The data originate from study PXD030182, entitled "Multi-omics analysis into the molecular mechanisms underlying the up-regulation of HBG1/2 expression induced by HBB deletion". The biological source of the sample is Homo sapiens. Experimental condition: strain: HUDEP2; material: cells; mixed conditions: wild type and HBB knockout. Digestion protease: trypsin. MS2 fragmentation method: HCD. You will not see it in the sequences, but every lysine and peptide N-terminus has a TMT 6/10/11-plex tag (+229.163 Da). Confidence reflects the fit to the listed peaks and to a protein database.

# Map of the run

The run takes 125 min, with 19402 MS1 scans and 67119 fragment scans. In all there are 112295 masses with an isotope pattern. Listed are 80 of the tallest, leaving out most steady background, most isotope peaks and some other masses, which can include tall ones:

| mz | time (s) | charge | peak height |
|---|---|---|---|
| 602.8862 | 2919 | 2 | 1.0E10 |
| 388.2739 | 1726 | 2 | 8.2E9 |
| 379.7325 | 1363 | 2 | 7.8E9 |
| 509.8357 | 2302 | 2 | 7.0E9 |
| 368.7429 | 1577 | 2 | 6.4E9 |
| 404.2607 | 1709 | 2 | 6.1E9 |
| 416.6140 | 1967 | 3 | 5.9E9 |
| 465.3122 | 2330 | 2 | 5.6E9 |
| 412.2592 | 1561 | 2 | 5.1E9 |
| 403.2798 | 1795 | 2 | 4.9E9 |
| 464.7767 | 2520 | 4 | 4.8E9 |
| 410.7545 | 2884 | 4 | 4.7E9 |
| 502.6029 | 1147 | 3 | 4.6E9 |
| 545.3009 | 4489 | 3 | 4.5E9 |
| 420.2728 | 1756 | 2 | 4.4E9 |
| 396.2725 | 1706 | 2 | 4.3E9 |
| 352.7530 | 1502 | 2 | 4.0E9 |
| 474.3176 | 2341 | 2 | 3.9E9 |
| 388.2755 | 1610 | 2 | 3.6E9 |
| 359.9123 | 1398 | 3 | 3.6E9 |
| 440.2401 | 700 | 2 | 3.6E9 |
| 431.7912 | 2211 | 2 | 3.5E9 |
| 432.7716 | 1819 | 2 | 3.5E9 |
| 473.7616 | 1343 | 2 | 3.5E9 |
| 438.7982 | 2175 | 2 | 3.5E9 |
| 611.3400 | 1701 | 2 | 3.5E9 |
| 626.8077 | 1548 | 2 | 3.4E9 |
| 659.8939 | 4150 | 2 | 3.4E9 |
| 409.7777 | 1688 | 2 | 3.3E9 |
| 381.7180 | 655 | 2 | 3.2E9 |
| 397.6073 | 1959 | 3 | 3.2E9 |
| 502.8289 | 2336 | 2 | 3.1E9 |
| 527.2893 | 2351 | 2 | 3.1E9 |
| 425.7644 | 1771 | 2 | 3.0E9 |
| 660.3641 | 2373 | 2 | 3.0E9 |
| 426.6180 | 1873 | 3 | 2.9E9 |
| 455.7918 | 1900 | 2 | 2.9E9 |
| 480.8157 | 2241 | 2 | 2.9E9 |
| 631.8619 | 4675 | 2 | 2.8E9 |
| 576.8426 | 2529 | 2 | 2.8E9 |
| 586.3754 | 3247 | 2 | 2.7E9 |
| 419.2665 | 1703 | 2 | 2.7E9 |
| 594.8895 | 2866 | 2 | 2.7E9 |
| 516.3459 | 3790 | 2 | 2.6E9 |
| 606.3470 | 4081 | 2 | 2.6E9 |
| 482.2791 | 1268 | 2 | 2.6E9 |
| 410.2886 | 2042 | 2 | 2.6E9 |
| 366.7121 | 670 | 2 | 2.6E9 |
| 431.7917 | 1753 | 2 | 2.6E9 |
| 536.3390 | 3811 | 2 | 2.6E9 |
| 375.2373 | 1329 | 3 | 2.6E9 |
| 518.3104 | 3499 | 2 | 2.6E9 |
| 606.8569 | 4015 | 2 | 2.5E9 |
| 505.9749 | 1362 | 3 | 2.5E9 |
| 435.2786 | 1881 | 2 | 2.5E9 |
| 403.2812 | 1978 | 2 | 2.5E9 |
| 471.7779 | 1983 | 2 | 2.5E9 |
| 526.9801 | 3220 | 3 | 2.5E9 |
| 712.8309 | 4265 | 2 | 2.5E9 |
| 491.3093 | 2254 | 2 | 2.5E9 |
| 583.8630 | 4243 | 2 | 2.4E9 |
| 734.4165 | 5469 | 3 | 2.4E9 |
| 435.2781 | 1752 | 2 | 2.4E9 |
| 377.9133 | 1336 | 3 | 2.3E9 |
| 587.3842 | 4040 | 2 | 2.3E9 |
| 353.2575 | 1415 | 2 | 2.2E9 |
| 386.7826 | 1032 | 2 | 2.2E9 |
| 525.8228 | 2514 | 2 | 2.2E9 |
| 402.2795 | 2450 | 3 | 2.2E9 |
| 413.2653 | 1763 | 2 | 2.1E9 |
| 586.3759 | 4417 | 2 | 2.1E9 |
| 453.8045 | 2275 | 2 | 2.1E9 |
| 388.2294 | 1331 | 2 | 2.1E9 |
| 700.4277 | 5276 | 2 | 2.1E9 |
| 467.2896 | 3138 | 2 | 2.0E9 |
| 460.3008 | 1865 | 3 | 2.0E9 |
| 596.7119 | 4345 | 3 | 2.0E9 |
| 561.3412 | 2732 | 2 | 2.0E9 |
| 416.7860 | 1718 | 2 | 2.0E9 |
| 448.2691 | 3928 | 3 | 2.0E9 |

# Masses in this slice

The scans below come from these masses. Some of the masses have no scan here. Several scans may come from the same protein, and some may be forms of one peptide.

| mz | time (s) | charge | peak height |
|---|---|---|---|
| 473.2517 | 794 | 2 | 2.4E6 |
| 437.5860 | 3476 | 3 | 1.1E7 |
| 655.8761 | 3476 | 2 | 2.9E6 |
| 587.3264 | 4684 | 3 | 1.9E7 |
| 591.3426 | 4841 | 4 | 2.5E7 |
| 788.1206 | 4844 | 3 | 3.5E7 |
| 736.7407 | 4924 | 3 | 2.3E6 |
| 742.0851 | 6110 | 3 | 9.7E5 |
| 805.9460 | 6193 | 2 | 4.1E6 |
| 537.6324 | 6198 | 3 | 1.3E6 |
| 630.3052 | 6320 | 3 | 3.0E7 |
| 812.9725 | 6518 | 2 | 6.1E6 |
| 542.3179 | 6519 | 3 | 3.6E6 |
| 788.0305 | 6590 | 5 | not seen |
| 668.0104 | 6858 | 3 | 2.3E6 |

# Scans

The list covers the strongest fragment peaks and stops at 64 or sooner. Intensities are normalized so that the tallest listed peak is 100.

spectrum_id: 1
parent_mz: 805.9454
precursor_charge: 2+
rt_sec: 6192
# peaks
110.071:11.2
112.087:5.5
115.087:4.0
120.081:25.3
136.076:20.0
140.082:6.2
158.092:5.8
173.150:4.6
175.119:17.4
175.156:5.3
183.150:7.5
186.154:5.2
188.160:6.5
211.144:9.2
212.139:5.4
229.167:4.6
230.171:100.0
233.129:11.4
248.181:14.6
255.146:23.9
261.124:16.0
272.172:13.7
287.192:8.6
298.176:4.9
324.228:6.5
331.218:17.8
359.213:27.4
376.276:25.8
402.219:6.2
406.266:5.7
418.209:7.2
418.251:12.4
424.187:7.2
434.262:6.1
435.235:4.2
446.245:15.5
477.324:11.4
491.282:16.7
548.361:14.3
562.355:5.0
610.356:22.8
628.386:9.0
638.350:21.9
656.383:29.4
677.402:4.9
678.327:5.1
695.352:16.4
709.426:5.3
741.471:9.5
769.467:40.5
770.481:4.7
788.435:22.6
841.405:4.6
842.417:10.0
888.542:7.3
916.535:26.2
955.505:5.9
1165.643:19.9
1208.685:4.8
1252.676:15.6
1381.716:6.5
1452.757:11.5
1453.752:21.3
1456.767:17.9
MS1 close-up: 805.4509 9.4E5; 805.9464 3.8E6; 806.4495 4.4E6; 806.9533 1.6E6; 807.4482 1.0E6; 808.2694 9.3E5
Call: ESPLLFPYYPR
Confidence: 99%
Fragment matches:
m/z 230.171: whole tag
m/z 769.467: b5
m/z 656.383: b4
m/z 359.213: b1
m/z 916.535: b6
m/z 120.081: immonium F
m/z 255.146: y2-NH3
m/z 136.076: immonium Y
m/z 1165.643: y9
m/z 331.218: a1
m/z 175.119: y1
m/z 695.352: y5
m/z 261.124: internal-PY
m/z 1252.676: y10
m/z 446.245: b2
m/z 272.172: y2
m/z 418.251: a2
m/z 233.129: internal-PY-CO
m/z 842.417: y6
m/z 741.471: a5
m/z 211.144: internal-PL
m/z 628.386: a4
m/z 183.150: internal-PL-CO
m/z 888.542: a6
m/z 424.187: internal-PYY
m/z 418.209: y3-NH3
m/z 324.228: internal-PLL
m/z 955.505: y7
m/z 158.092: y1-NH3
m/z 112.087: immonium R-NH3
m/z 678.327: y5-NH3
m/z 298.176: internal-SPL
m/z 435.235: y3

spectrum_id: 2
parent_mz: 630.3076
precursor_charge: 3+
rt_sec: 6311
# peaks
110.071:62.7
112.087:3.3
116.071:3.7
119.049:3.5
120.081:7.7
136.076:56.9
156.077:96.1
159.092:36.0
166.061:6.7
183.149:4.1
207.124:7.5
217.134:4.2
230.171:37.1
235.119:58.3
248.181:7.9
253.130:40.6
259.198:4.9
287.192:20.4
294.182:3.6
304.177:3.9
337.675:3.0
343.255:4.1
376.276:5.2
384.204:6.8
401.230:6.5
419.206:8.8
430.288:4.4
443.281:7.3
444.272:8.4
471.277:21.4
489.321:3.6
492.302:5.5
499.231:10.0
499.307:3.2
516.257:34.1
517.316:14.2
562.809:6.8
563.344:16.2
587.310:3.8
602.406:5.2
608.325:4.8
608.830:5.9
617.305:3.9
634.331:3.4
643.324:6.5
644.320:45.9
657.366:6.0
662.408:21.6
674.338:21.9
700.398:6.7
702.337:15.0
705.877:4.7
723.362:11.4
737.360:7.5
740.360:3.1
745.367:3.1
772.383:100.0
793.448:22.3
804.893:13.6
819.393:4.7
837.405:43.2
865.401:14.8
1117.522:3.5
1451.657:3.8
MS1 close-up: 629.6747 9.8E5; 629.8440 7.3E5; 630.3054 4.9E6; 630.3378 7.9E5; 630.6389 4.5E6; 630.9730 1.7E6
Call: GPSWDPFRDWYPH
Confidence: 99%
Fragment matches:
m/z 772.383: b5
m/z 156.077: y1
m/z 110.071: immonium H
m/z 235.119: y2-H2O
m/z 136.076: immonium Y
m/z 644.320: b9++
m/z 253.130: y2
m/z 230.171: whole tag
m/z 159.092: immonium W
m/z 516.257: internal-DPFR
m/z 471.277: b3
m/z 287.192: b1
m/z 702.337: internal-PFRDW
m/z 865.401: internal-PFRDWY
m/z 419.206: internal-FRD
m/z 120.081: immonium F
m/z 737.360: b10++
m/z 443.281: a3
m/z 401.230: internal-PFR
m/z 259.198: a1
m/z 304.177: internal-FR
m/z 1117.522: y8
m/z 112.087: immonium R-NH3

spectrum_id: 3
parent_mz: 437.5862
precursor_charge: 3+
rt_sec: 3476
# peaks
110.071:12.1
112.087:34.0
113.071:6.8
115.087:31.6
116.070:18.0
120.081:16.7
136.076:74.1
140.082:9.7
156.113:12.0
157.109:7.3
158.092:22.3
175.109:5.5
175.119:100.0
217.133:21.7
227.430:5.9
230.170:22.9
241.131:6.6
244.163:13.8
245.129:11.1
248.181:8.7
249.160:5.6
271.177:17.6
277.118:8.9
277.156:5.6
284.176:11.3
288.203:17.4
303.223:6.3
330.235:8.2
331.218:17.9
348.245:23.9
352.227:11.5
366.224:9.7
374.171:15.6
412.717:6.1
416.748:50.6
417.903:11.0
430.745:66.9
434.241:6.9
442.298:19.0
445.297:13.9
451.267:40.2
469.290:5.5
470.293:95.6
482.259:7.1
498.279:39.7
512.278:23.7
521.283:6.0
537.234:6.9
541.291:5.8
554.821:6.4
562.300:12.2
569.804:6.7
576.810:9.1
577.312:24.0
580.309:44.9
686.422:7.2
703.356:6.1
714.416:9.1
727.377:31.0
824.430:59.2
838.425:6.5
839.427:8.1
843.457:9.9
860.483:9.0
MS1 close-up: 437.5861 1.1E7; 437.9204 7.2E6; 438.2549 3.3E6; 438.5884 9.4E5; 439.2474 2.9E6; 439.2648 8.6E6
Call: TRPFEYLR
Confidence: 99%
Fragment matches:
m/z 175.119: y1
m/z 470.293: b2-NH3
m/z 136.076: immonium Y
m/z 430.745: b5++
m/z 824.430: y6
m/z 580.309: y4
m/z 451.267: y3
m/z 112.087: immonium R-NH3
m/z 727.377: y5
m/z 512.278: b6++
m/z 230.170: whole tag
m/z 158.092: y1-NH3
m/z 217.133: internal-PF-CO
m/z 331.218: b1
m/z 271.177: y2-NH3
m/z 288.203: y2
m/z 120.081: immonium F
m/z 374.171: internal-PFE
m/z 244.163: b2++
m/z 562.300: y4-H2O
m/z 284.176: b3-NH3++
m/z 245.129: internal-PF
m/z 843.457: b5-NH3
m/z 366.224: b4++
m/z 714.416: b4-NH3
m/z 860.483: b5
m/z 277.118: internal-FE
m/z 157.109: y1-H2O
m/z 482.259: y7-NH3++
m/z 537.234: internal-PFEY
m/z 434.241: y3-NH3
m/z 303.223: a1
m/z 412.717: y6++
m/z 277.156: internal-YL
m/z 249.160: internal-YL-CO

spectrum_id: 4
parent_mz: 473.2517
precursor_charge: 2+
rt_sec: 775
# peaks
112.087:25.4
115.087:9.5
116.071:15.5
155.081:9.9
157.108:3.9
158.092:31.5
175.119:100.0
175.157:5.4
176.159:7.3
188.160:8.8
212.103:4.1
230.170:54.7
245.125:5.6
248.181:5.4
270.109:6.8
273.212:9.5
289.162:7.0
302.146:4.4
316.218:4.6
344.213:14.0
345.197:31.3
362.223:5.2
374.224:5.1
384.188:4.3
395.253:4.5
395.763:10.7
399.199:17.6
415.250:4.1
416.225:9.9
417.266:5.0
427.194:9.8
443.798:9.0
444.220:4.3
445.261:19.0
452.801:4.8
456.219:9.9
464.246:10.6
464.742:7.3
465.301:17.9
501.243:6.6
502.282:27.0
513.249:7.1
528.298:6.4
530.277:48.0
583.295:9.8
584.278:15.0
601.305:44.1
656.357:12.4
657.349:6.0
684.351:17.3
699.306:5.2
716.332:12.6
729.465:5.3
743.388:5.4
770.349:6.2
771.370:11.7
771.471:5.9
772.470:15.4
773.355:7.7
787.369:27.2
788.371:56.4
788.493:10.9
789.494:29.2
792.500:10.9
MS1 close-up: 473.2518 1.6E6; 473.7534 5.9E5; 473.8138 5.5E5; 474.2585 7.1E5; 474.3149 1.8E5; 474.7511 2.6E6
Call: no confident match

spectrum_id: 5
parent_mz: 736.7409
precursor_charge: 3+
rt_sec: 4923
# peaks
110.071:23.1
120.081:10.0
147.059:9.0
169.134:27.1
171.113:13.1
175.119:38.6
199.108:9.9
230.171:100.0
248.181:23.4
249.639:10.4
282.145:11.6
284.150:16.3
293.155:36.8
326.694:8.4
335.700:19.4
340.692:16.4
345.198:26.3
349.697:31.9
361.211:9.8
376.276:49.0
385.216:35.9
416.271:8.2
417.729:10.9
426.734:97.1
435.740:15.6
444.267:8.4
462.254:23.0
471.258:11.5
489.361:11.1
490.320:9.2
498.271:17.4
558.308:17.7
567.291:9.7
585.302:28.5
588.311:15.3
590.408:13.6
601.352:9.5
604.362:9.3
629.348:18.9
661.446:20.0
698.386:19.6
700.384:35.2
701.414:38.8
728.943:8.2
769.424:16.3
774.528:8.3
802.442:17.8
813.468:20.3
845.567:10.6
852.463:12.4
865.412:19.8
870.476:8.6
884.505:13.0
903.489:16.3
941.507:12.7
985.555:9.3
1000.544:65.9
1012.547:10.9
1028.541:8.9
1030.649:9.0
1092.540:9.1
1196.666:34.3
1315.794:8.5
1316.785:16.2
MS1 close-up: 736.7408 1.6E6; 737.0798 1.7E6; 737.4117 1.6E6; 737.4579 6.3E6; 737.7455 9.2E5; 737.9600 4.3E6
Call: MHSLATAAPVPTTLAQVDR
Confidence: 99%
Fragment matches:
m/z 230.171: whole tag
m/z 426.734: b6-H2O++
m/z 1000.544: y9
m/z 175.119: y1
m/z 293.155: b3++
m/z 385.216: b5++
m/z 1196.666: y11
m/z 349.697: b4++
m/z 585.302: b3
m/z 110.071: immonium H
m/z 462.254: b7-H2O++
m/z 698.386: b4
m/z 802.442: y7
m/z 498.271: b2
m/z 340.692: b4-H2O++
m/z 284.150: b3-H2O++
m/z 903.489: y8
m/z 769.424: b5
m/z 435.740: b6++
m/z 588.311: y5
m/z 171.113: internal-PT-CO
m/z 941.507: b7
m/z 852.463: b6-H2O
m/z 471.258: b7++
m/z 1012.547: b8
m/z 249.639: b2++
m/z 199.108: internal-PT
m/z 361.211: b1
m/z 567.291: b3-H2O
m/z 870.476: b6

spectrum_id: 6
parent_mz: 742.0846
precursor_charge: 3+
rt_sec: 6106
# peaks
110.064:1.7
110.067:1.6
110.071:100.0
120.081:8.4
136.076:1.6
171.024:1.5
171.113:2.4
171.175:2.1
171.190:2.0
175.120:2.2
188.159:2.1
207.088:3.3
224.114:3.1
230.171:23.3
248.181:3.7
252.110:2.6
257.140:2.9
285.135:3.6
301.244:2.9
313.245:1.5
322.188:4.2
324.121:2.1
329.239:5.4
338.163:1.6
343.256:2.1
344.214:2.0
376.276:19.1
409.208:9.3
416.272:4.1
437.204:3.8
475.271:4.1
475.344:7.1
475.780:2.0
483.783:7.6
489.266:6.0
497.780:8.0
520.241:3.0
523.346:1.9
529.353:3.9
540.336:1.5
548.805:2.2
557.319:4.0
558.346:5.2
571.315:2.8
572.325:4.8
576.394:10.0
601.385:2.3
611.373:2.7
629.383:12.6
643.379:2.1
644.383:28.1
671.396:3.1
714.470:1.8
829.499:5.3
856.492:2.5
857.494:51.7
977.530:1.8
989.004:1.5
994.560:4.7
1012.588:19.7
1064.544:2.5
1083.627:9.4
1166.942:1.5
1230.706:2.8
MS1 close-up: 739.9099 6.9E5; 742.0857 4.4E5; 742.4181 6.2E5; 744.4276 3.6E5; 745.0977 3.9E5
Call: VSLDVNHFAPD(-h2o)ELTVK
Confidence: 60%
Not ruled out: VSLDVNHFAPDE(-h2o)LTVK (prob. 25%)
Same sequence; the site is what is uncertain.
Fragment matches, taking the likeliest candidate:
m/z 110.071: immonium H
m/z 857.494: b6
m/z 644.383: b4
m/z 230.171: whole tag
m/z 1012.588: y7
m/z 376.276: y1
m/z 576.394: y3
m/z 1083.627: y8
m/z 120.081: immonium F
m/z 497.780: b7++
m/z 475.344: y2
m/z 489.266: b7-NH3++
m/z 329.239: b1
m/z 829.499: a6
m/z 994.560: b7
m/z 416.272: b2
m/z 529.353: b3
m/z 437.204: internal-PD(-h2o)EL
m/z 285.135: internal-HF
m/z 224.114: internal-NH-CO
m/z 257.140: internal-HF-CO
m/z 301.244: a1
m/z 571.315: b8++
m/z 1230.706: y9
m/z 252.110: internal-NH
m/z 324.121: internal-PD(-h2o)E
m/z 977.530: b7-NH3

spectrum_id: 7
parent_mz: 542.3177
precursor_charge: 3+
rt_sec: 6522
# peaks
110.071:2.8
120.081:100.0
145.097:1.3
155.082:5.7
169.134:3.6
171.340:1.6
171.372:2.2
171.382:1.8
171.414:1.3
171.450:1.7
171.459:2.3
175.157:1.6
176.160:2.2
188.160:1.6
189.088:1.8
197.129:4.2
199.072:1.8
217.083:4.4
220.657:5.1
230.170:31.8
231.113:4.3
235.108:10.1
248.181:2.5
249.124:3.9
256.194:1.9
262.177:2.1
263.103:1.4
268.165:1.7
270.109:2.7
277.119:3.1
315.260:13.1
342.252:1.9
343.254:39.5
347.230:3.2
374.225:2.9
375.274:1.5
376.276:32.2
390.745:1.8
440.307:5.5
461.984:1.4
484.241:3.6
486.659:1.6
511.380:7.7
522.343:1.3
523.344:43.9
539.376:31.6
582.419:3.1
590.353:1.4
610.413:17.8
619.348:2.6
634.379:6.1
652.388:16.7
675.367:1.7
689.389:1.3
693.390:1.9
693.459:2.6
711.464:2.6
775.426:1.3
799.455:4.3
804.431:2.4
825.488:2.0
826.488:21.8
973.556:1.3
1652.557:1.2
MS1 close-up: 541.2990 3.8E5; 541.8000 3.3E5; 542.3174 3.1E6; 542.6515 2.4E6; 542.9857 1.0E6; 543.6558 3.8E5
Call: LPVATDFEFK
Confidence: 99%
Fragment matches:
m/z 120.081: immonium F
m/z 523.344: y2
m/z 343.254: b1
m/z 376.276: y1
m/z 230.170: whole tag
m/z 539.376: b3
m/z 826.488: b6
m/z 610.413: b4
m/z 652.388: y3
m/z 315.260: a1
m/z 235.108: internal-DF-CO
m/z 511.380: a3
m/z 634.379: y3-H2O
m/z 440.307: b2
m/z 217.083: internal-TD
m/z 799.455: y4
m/z 197.129: internal-PV
m/z 249.124: internal-FE-CO
m/z 484.241: internal-PVATD
m/z 169.134: internal-PV-CO
m/z 277.119: internal-FE
m/z 582.419: a4
m/z 711.464: b5
m/z 262.177: y2++
m/z 189.088: internal-TD-CO
m/z 199.072: internal-TD-H2O
m/z 268.165: internal-PVA
m/z 263.103: internal-DF
m/z 973.556: b7

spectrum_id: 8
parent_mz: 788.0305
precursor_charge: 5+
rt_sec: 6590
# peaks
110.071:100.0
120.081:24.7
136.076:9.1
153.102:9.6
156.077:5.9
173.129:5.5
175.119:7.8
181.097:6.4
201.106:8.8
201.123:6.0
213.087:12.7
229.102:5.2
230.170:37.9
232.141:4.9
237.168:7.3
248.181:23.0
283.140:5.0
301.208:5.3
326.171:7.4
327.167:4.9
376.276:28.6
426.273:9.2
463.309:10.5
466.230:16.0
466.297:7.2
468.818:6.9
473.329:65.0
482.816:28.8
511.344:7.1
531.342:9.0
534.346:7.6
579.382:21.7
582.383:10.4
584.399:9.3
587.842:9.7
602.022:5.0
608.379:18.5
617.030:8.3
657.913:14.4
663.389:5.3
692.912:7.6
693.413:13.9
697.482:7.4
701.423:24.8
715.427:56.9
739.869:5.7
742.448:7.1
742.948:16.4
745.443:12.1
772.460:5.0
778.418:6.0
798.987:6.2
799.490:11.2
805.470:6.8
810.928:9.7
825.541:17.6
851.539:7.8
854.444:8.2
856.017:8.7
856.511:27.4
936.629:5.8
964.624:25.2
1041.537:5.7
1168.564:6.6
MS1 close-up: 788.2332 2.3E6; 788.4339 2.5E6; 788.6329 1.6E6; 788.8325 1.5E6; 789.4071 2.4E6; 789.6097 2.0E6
Call: KYTLPPGVDPTQVSSSLSPEGTLTVEAPMPK with a sodium ion in place of a proton (+21.982 Da) (unlocalised)
Confidence: 40%
Fragment matches:
m/z 473.329: y2
m/z 715.427: b9++
m/z 230.170: whole tag
m/z 482.816: b4++
m/z 376.276: y1
m/z 964.624: b4
m/z 701.423: y4
m/z 608.379: b7++
m/z 466.230: internal-PPGVD
m/z 657.913: b8++
m/z 810.928: y13++
m/z 426.273: b3++
m/z 136.076: immonium Y
m/z 531.342: b5++
m/z 854.444: y14++
m/z 851.539: b3
m/z 237.168: y2++
m/z 805.470: b11-H2O++
m/z 936.629: a4
m/z 1041.537: y18++
m/z 772.460: y5
m/z 327.167: internal-PTQ

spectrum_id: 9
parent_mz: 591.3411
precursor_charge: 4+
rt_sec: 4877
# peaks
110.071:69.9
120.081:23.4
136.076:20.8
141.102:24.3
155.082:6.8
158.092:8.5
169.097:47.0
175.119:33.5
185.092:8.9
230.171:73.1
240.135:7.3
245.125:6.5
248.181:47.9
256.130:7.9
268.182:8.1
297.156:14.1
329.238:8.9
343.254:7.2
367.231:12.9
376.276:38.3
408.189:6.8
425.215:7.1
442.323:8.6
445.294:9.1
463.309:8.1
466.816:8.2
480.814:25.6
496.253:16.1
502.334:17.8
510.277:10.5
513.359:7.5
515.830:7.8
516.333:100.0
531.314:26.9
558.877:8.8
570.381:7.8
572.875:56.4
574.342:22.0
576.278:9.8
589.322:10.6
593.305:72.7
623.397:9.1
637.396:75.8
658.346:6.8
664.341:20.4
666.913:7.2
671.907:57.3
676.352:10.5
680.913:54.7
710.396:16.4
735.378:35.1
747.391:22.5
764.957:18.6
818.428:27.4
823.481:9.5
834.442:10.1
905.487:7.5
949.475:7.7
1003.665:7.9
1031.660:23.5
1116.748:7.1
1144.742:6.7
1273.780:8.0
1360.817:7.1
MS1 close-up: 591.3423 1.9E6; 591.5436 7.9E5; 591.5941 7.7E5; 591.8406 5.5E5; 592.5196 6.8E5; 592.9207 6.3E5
Call: VRPLPPAAIESPAVAAPAYSR
Confidence: 99%
Fragment matches:
m/z 516.333: b8++
m/z 637.396: b10++
m/z 230.171: whole tag
m/z 593.305: y5
m/z 671.907: b11-H2O++
m/z 572.875: b9++
m/z 680.913: b11++
m/z 169.097: internal-PA
m/z 735.378: y7
m/z 175.119: y1
m/z 480.814: b7++
m/z 141.102: internal-PA-CO
m/z 1031.660: b8
m/z 136.076: immonium Y
m/z 664.341: y6
m/z 764.957: b13++
m/z 496.253: y4
m/z 297.156: y5++
m/z 834.442: y8
m/z 576.278: y5-NH3
m/z 445.294: b6++
m/z 185.092: internal-SP
m/z 329.238: b1
m/z 158.092: y1-NH3
m/z 1273.780: b10
m/z 256.130: internal-SPA
m/z 1003.665: a8
m/z 905.487: y9
m/z 240.135: internal-PAA
m/z 425.215: y3
m/z 1116.748: a9
m/z 1360.817: b11
m/z 408.189: y3-NH3
m/z 1144.742: b9
m/z 245.125: y2-NH3

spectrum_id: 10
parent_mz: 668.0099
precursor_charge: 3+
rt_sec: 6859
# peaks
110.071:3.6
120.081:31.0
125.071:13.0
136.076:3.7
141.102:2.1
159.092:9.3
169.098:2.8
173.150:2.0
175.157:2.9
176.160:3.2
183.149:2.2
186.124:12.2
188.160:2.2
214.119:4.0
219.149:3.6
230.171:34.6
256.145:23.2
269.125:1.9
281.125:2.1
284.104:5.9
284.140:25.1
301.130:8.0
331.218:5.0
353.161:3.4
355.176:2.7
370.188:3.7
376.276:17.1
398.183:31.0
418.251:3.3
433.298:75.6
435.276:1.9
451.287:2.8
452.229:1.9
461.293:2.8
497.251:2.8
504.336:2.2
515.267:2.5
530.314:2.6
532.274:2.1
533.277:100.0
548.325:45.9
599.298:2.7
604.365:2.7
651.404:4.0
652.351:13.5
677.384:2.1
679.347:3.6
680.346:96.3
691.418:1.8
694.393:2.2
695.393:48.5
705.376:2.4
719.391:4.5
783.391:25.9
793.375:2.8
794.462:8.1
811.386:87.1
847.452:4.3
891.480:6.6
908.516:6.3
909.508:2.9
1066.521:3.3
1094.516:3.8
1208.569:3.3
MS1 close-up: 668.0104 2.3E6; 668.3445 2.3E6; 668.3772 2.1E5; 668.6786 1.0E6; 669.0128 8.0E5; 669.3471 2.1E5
Call: TSDFMPWNVFDGK
Confidence: 99%
Fragment matches:
m/z 533.277: b3
m/z 680.346: b4
m/z 811.386: b5
m/z 433.298: y2
m/z 695.393: y4
m/z 548.325: y3
m/z 230.171: whole tag
m/z 120.081: immonium F
m/z 398.183: internal-PWN
m/z 783.391: a5
m/z 284.140: internal-PW
m/z 256.145: internal-PW-CO
m/z 376.276: y1
m/z 652.351: a4
m/z 186.124: internal-NV-CO
m/z 159.092: immonium W
m/z 794.462: y5
m/z 301.130: internal-WN
m/z 891.480: y6-NH3
m/z 331.218: b1
m/z 214.119: internal-NV
m/z 1094.516: b7
m/z 1066.521: a7
m/z 1208.569: b8
m/z 418.251: b2
m/z 793.375: b5-H2O
m/z 497.251: internal-PWNV
m/z 530.314: y3-H2O
m/z 515.267: b3-H2O
m/z 677.384: y4-H2O

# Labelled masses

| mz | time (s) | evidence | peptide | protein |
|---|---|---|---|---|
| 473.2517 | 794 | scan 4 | unknown | - |
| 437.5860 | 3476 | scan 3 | TRPFEYLR | CNOT9 |
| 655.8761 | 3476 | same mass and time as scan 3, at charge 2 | TRPFEYLR | CNOT9 |
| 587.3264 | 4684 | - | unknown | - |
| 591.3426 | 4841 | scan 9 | VRPLPPAAIESPAVAAPAYSR | HSPB1 |
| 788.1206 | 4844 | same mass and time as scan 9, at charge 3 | VRPLPPAAIESPAVAAPAYSR | HSPB1 |
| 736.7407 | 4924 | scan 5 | MHSLATAAPVPTTLAQVDR | CNOT9 |
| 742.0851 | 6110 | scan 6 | VSLDVNHFAPD(-h2o)ELTVK (site uncertain) | HSPB1 |
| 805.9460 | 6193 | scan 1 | ESPLLFPYYPR | ANAPC4 |
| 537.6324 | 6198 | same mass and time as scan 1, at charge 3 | ESPLLFPYYPR | ANAPC4 |
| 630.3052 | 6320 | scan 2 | GPSWDPFRDWYPH | HSPB1 |
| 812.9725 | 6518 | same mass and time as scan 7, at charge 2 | LPVATDFEFK | FAM120B |
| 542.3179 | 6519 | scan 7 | LPVATDFEFK | FAM120B |
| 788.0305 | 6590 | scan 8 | KYTLPPGVDPTQVSSSLSPEGTLTVEAPMPK with a sodium ion in place of a proton (+21.982 Da) (unlocalised) (only a guess) | HSPB1, if the peptide is right |
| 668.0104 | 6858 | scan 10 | TSDFMPWNVFDGK | FAM120B |

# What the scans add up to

- Scans 2, 6 and 9: 3 peptides of Heat shock protein beta-1 (HSPB1, P04792). These scans cover residues 13-25, 55-75 and 97-112 of its 205 residues. Scan 8 may belong here too.
- Scans 3 and 5: 2 peptides of CCR4-NOT transcription complex subunit 9 (CNOT9, Q92600). These scans cover residues 1-19 and 129-136 of its 299 residues.
- Scans 7 and 10: 2 peptides of Constitutive coactivator of peroxisome proliferator-activated receptor gamma (FAM120B, Q96EK7). These scans cover residues 532-541 and 796-808 of its 910 residues.